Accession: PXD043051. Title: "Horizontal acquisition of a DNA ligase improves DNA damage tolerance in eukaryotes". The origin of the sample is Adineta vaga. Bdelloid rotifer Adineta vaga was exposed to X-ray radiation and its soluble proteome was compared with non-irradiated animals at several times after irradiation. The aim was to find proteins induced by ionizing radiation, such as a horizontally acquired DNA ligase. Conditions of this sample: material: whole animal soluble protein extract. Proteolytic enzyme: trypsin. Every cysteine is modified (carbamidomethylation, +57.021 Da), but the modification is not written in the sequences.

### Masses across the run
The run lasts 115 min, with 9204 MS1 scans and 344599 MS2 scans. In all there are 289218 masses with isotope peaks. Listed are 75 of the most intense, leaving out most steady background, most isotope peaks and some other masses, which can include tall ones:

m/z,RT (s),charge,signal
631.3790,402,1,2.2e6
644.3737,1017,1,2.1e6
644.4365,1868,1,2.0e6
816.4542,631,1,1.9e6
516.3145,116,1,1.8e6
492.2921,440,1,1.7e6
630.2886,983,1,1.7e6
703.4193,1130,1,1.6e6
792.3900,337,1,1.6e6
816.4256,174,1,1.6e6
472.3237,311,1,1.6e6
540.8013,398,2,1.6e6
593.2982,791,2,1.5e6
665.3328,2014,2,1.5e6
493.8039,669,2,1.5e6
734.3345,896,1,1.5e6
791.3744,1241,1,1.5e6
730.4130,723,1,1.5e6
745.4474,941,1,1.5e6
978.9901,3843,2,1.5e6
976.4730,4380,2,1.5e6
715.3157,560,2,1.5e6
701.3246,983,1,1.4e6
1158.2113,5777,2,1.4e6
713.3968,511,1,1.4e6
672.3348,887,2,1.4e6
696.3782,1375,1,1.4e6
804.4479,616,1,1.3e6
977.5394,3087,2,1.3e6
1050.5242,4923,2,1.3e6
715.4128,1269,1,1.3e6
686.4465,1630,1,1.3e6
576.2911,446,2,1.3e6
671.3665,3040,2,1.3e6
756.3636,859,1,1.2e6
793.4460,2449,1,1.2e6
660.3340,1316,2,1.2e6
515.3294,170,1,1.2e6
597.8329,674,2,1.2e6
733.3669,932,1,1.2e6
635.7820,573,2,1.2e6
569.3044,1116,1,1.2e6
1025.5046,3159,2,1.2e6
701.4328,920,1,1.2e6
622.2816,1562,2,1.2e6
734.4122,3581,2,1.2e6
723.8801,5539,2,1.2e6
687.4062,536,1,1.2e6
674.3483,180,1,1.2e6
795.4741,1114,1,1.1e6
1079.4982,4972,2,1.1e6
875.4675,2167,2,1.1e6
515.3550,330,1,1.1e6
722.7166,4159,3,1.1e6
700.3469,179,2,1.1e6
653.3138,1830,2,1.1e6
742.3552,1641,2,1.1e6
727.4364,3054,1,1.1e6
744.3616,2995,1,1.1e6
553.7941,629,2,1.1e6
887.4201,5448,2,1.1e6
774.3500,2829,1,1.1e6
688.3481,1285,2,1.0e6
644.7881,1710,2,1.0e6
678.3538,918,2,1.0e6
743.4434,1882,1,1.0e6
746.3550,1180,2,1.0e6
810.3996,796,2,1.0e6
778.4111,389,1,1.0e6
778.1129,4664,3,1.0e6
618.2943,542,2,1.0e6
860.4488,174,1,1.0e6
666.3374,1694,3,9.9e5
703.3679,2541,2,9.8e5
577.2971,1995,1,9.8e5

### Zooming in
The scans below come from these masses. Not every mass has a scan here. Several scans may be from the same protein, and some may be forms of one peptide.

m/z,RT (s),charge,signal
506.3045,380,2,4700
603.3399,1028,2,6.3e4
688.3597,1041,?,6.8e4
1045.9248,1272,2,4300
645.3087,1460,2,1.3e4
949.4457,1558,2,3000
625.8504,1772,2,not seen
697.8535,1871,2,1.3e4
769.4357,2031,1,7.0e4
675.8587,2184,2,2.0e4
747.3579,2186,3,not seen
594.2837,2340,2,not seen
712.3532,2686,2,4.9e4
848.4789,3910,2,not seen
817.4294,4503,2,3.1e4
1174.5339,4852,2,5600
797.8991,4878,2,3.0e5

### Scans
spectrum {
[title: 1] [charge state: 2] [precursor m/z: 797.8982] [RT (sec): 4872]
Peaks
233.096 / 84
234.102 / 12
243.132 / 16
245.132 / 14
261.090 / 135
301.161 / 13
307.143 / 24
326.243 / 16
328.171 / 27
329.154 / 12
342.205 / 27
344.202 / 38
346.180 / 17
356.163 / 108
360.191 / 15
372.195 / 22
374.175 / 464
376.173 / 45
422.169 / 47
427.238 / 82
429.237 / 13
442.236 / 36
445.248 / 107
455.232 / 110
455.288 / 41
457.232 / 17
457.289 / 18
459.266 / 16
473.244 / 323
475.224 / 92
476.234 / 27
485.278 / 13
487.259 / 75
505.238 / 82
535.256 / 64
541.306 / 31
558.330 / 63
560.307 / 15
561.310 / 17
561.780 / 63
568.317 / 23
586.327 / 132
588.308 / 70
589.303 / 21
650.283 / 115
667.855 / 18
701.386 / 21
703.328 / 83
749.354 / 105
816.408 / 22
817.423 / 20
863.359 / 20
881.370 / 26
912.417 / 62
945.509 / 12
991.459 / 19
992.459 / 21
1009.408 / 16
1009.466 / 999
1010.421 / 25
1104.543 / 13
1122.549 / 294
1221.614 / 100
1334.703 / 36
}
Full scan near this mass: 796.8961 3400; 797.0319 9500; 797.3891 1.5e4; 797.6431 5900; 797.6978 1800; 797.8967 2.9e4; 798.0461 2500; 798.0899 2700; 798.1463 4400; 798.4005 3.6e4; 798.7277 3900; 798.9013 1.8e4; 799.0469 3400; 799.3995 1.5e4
Assignment: unassigned

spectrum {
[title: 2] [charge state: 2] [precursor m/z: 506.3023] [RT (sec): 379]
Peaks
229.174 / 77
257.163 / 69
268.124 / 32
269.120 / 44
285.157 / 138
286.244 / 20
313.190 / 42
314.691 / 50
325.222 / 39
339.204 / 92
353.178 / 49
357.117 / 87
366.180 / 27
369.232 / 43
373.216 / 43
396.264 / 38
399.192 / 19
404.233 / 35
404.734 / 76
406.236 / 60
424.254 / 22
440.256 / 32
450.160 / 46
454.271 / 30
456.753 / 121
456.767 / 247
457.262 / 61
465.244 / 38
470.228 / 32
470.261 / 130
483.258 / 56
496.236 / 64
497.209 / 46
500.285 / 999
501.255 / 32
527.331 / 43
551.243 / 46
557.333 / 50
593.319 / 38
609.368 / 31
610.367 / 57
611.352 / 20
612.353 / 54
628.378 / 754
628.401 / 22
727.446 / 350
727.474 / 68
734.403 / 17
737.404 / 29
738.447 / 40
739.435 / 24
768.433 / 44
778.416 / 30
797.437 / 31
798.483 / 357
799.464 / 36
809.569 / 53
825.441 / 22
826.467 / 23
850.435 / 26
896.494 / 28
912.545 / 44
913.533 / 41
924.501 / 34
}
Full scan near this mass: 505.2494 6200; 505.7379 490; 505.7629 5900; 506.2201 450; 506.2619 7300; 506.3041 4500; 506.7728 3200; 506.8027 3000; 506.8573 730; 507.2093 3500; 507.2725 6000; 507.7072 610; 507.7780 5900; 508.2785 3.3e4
Assignment: VNAVKPVER, probability 0.99
Peak identities:
mz,ion
500.285,y4
628.378,y5
314.691,y5++
727.446,y6
798.483,y7
456.767,y8++
285.157,b3
609.368,b6
483.258,y4-NH3
610.367,y5-H2O
611.352,y5-NH3
268.124,b3-NH3
257.163,a3
325.222,int. VKP

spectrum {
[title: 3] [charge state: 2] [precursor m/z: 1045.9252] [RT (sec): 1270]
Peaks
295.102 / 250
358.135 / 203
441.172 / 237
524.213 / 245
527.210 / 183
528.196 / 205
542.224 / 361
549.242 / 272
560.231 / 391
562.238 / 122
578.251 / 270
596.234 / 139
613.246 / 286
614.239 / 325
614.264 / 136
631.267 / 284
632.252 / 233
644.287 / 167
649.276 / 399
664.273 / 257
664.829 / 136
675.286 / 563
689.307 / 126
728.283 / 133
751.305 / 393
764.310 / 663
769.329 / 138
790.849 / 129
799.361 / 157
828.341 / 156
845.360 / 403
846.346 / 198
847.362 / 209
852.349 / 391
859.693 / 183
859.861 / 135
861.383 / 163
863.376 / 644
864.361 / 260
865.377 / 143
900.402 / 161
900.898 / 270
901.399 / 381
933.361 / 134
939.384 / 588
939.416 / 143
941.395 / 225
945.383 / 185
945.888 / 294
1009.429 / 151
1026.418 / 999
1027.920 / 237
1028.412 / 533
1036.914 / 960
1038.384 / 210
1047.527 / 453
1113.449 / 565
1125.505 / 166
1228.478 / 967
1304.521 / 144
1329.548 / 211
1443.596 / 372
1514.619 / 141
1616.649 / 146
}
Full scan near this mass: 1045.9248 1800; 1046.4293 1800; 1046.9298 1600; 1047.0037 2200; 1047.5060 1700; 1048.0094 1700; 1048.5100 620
Assignment: SNSSTTADVDSSSTSDCDVR, probability 0.99
Peak identities:
mz,ion
549.242,y4
664.273,y5
751.305,y6
852.349,y7
939.384,y8
1026.418,y9
1113.449,y10
1228.478,y11
945.383,y18++
649.276,b7
764.310,b8
863.376,b9
358.135,b4-H2O
560.231,b6-H2O
631.267,b7-H2O
632.252,b7-NH3
845.360,b9-H2O
846.346,b9-NH3
1036.914,p-H2O++
945.888,y18++ isotope

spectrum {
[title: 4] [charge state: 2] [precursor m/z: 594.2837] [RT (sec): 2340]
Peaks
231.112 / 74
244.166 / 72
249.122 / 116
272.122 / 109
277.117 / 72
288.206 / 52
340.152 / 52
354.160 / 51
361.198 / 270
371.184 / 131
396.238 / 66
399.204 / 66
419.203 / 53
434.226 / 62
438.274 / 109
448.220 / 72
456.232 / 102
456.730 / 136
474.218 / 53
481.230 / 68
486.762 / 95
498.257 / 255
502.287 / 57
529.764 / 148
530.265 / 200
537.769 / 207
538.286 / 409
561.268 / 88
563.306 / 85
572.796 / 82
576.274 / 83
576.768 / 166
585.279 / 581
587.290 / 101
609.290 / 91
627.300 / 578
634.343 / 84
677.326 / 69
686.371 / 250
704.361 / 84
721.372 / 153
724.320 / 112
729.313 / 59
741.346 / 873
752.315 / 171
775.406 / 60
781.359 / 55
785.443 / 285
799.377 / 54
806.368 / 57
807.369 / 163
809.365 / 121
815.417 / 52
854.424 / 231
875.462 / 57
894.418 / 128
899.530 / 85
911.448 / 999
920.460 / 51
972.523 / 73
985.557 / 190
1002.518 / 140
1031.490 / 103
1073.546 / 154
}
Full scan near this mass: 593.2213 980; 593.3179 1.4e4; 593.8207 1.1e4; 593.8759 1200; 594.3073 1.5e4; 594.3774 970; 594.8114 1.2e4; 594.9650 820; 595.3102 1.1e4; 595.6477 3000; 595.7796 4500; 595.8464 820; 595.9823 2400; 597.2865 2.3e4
Assignment: EFGLNEHWR, probability 0.99
Peak identities:
mz,ion
361.198,y2
498.257,y3
627.300,y4
741.346,y5
854.424,y6
911.448,y7
456.232,y7++
529.764,y8++
277.117,b2
561.268,b5
481.230,y3-NH3
609.290,y4-H2O
724.320,y5-NH3
419.203,y6-NH3++
894.418,y7-NH3
809.365,b7-H2O
249.122,a2
585.279,p-H2O++

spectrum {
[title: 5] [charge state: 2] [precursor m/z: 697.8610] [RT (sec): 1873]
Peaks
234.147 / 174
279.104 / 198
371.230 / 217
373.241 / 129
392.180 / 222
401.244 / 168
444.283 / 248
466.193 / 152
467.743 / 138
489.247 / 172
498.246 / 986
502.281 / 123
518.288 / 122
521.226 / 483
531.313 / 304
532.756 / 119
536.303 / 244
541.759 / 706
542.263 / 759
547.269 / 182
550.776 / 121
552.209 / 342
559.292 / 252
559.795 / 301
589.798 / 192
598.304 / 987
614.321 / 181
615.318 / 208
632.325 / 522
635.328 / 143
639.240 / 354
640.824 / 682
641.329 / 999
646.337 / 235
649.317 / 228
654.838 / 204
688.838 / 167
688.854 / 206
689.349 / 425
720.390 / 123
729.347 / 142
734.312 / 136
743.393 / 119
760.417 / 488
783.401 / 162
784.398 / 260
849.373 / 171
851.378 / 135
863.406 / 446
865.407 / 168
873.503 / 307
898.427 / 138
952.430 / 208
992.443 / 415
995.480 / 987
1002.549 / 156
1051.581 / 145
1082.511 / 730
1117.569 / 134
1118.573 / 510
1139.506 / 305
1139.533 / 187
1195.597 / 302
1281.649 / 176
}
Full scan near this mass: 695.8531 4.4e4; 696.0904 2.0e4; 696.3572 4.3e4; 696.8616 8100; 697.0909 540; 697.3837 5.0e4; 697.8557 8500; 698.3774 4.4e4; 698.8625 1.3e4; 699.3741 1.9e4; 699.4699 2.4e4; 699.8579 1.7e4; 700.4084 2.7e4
Assignment: IYDEIKNEEIK isolated at M+1, probability 0.99
Peak identities:
mz,ion
518.288,y4
632.325,y5
760.417,y6
873.503,y7
1002.549,y8
1117.569,y9
559.292,y9++
640.824,y10++
392.180,b3
521.226,b4
371.230,y3-H2O
614.321,y5-H2O
743.393,y6-NH3
550.776,y9-NH3++
688.854,p-NH3++
559.795,y9++ isotope
615.318,y5-H2O isotope
641.329,y10++ isotope
1118.573,y9 isotope

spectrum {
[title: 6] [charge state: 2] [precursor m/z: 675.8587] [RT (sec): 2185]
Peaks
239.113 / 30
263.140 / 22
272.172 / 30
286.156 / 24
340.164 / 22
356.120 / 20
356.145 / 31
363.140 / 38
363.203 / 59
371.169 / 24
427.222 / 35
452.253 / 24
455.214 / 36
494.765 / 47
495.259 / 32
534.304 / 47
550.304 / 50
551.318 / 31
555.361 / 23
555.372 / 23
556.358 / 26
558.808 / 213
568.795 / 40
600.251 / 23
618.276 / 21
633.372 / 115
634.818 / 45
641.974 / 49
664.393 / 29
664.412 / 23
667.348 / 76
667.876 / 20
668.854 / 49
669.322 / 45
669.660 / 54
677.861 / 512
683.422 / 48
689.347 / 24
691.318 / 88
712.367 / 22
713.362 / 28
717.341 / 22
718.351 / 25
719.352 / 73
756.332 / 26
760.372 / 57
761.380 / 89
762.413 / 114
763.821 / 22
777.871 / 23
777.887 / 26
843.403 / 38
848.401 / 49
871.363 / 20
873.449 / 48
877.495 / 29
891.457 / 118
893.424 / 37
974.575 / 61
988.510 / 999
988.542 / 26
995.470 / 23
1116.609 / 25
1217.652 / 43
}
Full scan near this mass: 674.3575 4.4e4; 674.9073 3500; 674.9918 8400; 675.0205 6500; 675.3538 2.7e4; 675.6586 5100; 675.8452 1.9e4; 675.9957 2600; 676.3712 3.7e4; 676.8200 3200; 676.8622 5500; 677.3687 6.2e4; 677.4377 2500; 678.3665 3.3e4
Assignment: SFKPEEVYVPR, probability 0.99
Peak identities:
mz,ion
272.172,y2
534.304,y4
633.372,y5
762.413,y6
891.457,y7
988.510,y8
1116.609,y9
558.808,y9++
363.203,b3
873.449,y7-H2O
667.348,p-NH3++
263.140,int. VY
356.145,int. PEE
455.214,int. PEEV
618.276,int. PEEVY
717.341,int. PEEVYV

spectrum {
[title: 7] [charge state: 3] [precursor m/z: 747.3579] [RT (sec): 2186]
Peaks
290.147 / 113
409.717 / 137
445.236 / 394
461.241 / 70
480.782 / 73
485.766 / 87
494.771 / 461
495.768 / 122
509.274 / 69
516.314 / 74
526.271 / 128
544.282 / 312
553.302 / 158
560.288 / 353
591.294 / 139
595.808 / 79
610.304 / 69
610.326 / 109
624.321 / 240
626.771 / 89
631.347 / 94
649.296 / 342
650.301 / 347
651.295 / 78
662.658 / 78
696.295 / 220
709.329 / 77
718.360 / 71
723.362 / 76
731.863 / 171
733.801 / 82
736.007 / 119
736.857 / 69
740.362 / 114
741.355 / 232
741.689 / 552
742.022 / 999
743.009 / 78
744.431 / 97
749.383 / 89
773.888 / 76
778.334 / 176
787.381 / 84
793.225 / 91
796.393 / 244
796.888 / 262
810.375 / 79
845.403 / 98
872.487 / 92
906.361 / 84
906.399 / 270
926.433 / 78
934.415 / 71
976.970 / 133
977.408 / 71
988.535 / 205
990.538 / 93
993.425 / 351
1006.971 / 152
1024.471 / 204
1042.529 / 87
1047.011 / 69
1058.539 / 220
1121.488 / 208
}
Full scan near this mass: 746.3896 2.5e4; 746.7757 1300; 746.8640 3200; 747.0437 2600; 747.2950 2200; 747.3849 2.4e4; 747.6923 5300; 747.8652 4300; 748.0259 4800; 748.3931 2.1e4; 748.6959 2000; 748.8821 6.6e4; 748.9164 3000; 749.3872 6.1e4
Assignment: QAIRPDHAVMQSQEPFDDR, probability 0.99
Peak identities:
mz,ion
290.147,y2
649.296,y5
778.334,y6
906.399,y7
993.425,y8
1121.488,y9
626.771,y10++
409.717,b7++
445.236,b8++
988.535,b9
494.771,b9++
560.288,b10++
624.321,b11++
731.863,b13++
796.393,b14++
485.766,b9-H2O++
723.362,b13-NH3++
787.381,b14-H2O++
1024.471,b18-H2O++
741.355,p-H2O+++
741.689,p-NH3+++
651.295,int. PDHAVM
742.022,p-NH3+++ isotope
796.888,b14++ isotope
Probable second peptide in the scan: KKHQDAVNEMGEQIDQLQK/3 at m/z 747.04, with y4 516.314, y5 631.347, y6 744.431, y7 872.487

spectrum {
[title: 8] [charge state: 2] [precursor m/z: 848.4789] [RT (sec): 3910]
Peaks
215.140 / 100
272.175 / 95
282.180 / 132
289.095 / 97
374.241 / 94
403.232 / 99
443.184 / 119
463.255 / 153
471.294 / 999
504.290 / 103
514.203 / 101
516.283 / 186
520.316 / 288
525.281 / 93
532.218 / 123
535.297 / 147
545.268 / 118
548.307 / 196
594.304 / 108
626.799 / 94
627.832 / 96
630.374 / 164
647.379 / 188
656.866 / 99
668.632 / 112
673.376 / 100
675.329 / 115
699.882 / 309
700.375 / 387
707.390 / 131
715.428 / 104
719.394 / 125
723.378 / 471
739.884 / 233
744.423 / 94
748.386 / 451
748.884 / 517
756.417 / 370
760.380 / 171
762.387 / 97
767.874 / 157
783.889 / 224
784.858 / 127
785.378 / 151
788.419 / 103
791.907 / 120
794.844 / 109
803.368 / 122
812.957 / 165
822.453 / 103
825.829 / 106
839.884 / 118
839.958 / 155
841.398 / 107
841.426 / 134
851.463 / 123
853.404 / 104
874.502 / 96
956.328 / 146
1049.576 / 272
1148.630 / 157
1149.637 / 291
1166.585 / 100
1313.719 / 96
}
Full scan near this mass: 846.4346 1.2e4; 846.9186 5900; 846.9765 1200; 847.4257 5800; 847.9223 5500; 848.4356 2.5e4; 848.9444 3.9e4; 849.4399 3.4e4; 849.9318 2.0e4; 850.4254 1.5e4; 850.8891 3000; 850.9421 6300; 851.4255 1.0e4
Assignment: AILSYVLNVHDPNLK, probability 0.99
Peak identities:
mz,ion
374.241,y3
471.294,y4
723.378,y6
822.453,y7
1049.576,y9
1148.630,y10
699.882,y12++
756.417,y13++
812.957,y14++
548.307,b5
647.379,b6
874.502,b8
516.283,y9-H2O++
520.316,a5
839.958,p-NH3++
463.255,int. LSYV

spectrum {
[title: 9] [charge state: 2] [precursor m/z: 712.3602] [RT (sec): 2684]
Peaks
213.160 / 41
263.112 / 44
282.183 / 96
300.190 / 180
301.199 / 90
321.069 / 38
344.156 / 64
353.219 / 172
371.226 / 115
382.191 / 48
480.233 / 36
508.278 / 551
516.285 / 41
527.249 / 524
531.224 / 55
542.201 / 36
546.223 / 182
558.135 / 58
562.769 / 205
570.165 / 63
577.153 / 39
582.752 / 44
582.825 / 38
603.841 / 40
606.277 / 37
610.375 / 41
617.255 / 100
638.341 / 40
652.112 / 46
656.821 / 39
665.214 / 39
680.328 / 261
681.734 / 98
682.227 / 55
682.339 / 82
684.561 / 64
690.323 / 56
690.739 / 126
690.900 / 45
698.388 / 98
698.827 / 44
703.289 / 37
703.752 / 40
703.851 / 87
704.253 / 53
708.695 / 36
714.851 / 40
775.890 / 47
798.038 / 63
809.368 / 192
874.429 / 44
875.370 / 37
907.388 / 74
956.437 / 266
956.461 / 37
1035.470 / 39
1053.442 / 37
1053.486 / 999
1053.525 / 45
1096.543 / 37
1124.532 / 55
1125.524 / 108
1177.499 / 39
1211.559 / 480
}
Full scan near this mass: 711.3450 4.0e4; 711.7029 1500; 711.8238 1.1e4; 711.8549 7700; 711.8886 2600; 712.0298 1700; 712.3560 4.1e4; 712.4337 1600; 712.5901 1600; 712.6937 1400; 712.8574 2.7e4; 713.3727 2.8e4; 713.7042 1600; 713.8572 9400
Assignment: IVSAPFEGDPTYK, probability 0.99
Peak identities:
mz,ion
508.278,y4
680.328,y6
809.368,y7
956.437,y8
1053.486,y9
527.249,y9++
1124.532,y10
562.769,y10++
1211.559,y11
606.277,y11++
213.160,b2
300.190,b3
371.226,b4
1035.470,y9-H2O
282.183,b3-H2O
353.219,b4-H2O
1096.543,b11-H2O
703.851,p-NH3++
546.223,int. PFEGD

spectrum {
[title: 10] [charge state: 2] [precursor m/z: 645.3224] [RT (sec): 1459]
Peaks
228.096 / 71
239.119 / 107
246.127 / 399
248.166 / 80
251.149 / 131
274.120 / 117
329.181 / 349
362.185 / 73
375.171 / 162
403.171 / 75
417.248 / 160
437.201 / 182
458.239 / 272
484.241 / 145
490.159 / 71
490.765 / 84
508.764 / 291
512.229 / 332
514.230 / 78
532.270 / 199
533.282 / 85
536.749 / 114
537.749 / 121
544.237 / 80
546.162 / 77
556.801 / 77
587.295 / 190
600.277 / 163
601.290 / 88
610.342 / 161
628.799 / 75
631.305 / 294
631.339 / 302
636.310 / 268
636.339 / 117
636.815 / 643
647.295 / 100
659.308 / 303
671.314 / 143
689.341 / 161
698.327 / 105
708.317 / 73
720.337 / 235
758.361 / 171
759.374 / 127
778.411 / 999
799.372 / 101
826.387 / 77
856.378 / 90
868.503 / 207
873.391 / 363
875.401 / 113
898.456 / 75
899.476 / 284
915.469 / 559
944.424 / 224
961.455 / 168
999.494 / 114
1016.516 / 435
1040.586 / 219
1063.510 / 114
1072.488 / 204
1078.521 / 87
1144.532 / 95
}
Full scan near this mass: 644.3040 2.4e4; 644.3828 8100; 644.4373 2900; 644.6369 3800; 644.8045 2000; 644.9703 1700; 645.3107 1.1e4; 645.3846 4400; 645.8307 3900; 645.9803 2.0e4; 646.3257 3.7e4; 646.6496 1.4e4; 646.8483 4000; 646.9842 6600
Assignment: CITHFVDAQAK, probability 0.99
Peak identities:
mz,ion
417.248,y4
532.270,y5
631.339,y6
778.411,y7
915.469,y8
458.239,y8++
1016.516,y9
508.764,y9++
274.120,b2
375.171,b3
512.229,b4
659.308,b5
758.361,b6
873.391,b7
437.201,b7++
944.424,b8
1072.488,b9
536.749,b9++
329.181,y3-NH3
898.456,y8-NH3
999.494,y9-NH3
556.801,y10-NH3++
246.127,a2
631.305,a5
636.310,p-H2O++
636.815,p-NH3++

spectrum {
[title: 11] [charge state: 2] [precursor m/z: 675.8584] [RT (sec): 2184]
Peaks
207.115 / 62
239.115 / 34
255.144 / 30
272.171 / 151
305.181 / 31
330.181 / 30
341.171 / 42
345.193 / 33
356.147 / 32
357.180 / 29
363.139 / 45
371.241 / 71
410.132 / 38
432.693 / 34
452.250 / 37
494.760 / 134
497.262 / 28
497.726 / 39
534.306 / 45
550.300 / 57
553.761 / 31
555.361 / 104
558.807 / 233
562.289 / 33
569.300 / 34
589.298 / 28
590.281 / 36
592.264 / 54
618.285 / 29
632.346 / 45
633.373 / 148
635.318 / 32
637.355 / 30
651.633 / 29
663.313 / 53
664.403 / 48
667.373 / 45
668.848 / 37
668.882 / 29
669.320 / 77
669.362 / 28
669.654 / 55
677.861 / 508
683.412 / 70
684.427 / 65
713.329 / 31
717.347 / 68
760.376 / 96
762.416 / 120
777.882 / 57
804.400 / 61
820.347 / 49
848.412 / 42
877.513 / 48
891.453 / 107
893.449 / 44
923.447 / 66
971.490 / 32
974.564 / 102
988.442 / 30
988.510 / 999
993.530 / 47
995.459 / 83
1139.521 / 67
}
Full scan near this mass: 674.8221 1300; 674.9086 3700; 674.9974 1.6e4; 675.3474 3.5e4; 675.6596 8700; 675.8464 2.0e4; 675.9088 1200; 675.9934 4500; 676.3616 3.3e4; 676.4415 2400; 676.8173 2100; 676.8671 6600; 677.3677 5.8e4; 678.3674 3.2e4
The same precursor as scan 6 and at about the same time. Recurring here: scan 6's y2, y4, y5, y6, y7, y8 and y9++.
Assignment: SFKPEEVYVPR, probability 0.99
Peak identities:
mz,ion
272.171,y2
371.241,y3
534.306,y4
633.373,y5
762.416,y6
891.453,y7
988.510,y8
494.760,y8++
558.807,y9++
632.346,y10++
589.298,b5
255.144,y2-NH3
971.490,y8-NH3
550.300,y9-NH3++
345.193,b3-H2O
207.115,a2
356.147,int. PEE
717.347,int. PEEVYV

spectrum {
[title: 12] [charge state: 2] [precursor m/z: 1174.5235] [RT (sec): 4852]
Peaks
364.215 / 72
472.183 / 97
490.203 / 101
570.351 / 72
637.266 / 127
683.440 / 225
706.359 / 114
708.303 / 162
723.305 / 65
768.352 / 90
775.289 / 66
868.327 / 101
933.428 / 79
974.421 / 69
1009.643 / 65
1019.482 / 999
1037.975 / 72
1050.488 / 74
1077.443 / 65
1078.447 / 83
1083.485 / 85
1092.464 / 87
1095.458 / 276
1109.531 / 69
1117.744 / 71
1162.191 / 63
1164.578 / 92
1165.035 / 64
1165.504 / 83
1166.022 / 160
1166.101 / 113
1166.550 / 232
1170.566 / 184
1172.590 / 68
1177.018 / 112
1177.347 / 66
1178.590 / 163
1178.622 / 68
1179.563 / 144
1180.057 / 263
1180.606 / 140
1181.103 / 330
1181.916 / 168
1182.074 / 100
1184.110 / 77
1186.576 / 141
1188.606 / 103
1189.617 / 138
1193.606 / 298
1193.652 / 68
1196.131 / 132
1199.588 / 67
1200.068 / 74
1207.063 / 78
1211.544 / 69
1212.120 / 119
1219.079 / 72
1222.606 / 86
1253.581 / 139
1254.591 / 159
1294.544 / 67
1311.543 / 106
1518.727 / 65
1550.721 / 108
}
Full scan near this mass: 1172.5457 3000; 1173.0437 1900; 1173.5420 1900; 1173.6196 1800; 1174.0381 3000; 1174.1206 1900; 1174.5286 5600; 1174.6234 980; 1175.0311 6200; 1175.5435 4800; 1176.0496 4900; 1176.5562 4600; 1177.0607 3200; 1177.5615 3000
Assignment: CLSEFACNISFPDTSMEAIR, probability 0.90
Peak identities:
mz,ion
706.359,y6
1019.482,y9
1166.550,y10
1253.581,y11
1037.975,y18++
490.203,b4
637.266,b5
708.303,b6
868.327,b7
1095.458,b9
472.183,b4-H2O
1077.443,b9-H2O
1078.447,b9-NH3
1311.543,b11-H2O
1165.504,p-H2O++
1166.022,p-NH3++
1254.591,y11 isotope

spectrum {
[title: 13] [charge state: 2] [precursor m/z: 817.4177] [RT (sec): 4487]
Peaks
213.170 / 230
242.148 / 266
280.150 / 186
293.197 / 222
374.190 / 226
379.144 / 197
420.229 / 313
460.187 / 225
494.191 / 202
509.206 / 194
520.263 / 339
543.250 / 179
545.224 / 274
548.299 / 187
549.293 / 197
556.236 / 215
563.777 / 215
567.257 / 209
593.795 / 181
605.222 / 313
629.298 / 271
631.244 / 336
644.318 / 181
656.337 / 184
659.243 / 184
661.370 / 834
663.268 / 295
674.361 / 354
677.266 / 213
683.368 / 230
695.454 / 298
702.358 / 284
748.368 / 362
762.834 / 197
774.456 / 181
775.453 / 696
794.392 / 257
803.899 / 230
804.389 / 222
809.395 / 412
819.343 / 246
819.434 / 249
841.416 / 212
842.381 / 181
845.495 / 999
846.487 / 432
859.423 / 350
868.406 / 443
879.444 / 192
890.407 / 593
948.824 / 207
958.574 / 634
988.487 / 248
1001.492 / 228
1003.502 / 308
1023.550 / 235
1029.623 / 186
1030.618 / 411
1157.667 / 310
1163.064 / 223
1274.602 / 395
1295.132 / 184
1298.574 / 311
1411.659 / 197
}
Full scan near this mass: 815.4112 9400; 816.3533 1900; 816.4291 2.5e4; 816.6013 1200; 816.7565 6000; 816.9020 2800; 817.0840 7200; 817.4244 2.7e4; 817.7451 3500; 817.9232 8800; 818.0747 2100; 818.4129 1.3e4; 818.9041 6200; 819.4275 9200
Assignment: MSEEQALAILQICK, probability 0.99
Peak identities:
mz,ion
420.229,y3
661.370,y5
774.456,y6
845.495,y7
958.574,y8
1029.623,y9
1157.667,y10
605.222,b5
659.243,b6-NH3
842.381,b8-H2O

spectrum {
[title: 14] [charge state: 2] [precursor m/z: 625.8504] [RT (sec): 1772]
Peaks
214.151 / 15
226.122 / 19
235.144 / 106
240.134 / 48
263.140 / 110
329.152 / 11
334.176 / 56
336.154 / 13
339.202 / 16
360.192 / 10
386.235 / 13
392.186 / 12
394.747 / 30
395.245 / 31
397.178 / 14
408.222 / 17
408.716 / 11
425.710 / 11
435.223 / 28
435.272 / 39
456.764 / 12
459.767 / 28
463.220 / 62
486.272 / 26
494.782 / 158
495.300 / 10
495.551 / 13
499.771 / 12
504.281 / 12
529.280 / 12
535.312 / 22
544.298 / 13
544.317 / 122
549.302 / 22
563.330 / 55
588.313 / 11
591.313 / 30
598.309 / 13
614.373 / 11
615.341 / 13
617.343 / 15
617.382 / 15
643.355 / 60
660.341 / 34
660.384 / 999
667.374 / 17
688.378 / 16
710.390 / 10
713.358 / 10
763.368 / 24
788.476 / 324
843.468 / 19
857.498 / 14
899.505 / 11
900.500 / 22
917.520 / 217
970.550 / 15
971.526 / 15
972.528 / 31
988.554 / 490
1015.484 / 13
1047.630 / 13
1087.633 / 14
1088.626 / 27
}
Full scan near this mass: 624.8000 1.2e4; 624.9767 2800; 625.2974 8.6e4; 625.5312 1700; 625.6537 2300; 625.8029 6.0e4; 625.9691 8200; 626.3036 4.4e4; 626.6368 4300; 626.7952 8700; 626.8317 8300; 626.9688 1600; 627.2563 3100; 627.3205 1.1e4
Assignment: YVAEKPQIFR, probability 0.99
Peak identities:
mz,ion
435.272,y3
563.330,y4
660.384,y5
788.476,y6
394.747,y6++
917.520,y7
988.554,y8
494.782,y8++
1087.633,y9
544.317,y9++
263.140,b2
334.176,b3
463.220,b4
591.313,b5
408.716,b7++
643.355,y5-NH3
899.505,y7-H2O
900.500,y7-NH3
970.550,y8-H2O
971.526,y8-NH3
486.272,y8-NH3++
535.312,y9-H2O++
235.144,a2
435.223,a4
617.343,p-NH3++
339.202,int. PQI
395.245,y6++ isotope

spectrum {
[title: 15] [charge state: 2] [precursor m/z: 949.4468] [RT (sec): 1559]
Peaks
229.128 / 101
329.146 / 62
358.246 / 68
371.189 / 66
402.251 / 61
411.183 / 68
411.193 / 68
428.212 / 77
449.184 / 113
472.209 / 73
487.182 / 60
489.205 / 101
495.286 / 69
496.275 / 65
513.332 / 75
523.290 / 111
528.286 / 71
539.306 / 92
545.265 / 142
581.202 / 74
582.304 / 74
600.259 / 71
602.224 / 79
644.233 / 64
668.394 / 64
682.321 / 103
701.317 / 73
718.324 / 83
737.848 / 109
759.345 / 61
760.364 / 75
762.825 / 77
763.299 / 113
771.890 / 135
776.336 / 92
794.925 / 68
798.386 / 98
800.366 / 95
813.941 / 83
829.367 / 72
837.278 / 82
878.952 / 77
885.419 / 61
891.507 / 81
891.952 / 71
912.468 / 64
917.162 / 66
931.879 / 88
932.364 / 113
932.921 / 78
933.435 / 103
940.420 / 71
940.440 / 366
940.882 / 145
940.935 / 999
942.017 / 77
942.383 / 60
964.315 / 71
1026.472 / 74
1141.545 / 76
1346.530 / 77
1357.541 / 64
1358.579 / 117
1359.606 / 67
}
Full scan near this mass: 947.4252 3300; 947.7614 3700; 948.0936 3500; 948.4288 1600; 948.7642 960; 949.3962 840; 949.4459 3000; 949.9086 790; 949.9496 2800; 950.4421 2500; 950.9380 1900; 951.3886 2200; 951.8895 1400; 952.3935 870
Assignment: QAVELGCNQTEEHNLR, probability 0.90
Peak identities:
mz,ion
402.251,y3
539.306,y4
800.366,y13++
885.419,y15++
428.212,b4
1359.606,b12
411.183,b4-NH3
523.290,b5-H2O
940.440,p-H2O++
940.935,p-NH3++

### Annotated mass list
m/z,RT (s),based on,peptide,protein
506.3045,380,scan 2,VNAVKPVER,Stabilizer of axonemal microtubules 2 (A0A814XQK2)
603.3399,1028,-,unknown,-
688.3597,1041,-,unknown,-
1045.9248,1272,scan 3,SNSSTTADVDSSSTSDCDVR,REST corepressor (A0A814WBU9)
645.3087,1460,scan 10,CITHFVDAQAK,a variant or close relative of SEC7 domain-containing protein (A0A815L952)
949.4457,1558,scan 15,QAVELGCNQTEEHNLR,SEC7 domain-containing protein (A0A815L952)
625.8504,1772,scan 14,YVAEKPQIFR,SEC7 domain-containing protein (A0A815L952)
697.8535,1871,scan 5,IYDEIKNEEIK isolated at M+1,SEC7 domain-containing protein (A0A815L952)
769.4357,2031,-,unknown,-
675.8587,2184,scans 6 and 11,SFKPEEVYVPR,Stabilizer of axonemal microtubules 2 (A0A814XQK2)
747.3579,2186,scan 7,QAIRPDHAVMQSQEPFDDR,Stabilizer of axonemal microtubules 2 (A0A814XQK2)
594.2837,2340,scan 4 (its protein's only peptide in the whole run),EFGLNEHWR,DUF1772-domain-containing protein (A0A814NFC5) (rests on one peptide)
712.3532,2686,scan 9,IVSAPFEGDPTYK,Stabilizer of axonemal microtubules 2 (A0A814XQK2)
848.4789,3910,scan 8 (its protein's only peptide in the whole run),AILSYVLNVHDPNLK,Uncharacterized protein (A0A818P106) (rests on one peptide)
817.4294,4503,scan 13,MSEEQALAILQICK,REST corepressor (A0A814WBU9)
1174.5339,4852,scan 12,CLSEFACNISFPDTSMEAIR,SEC7 domain-containing protein (A0A815L952)
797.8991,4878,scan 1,unknown,-

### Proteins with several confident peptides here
- Scans 2, 6, 7, 9 and 11: 4 peptides of Stabilizer of axonemal microtubules 2 (EDS130_LOCUS21543, A0A814XQK2, Adineta ricciae). These scans cover residues 85-95, 126-138, 184-202 and 317-325 of its 465 residues.
- Scans 3 and 13: 2 peptides of REST corepressor (EDS130_LOCUS12222, A0A814WBU9, Adineta ricciae). These scans cover residues 11-30 and 83-96 of its 453 residues.
- Scans 5, 10, 12, 14 and 15: 5 peptides of SEC7 domain-containing protein (EDS130_LOCUS36152, A0A815L952, Adineta ricciae) or of its close relatives.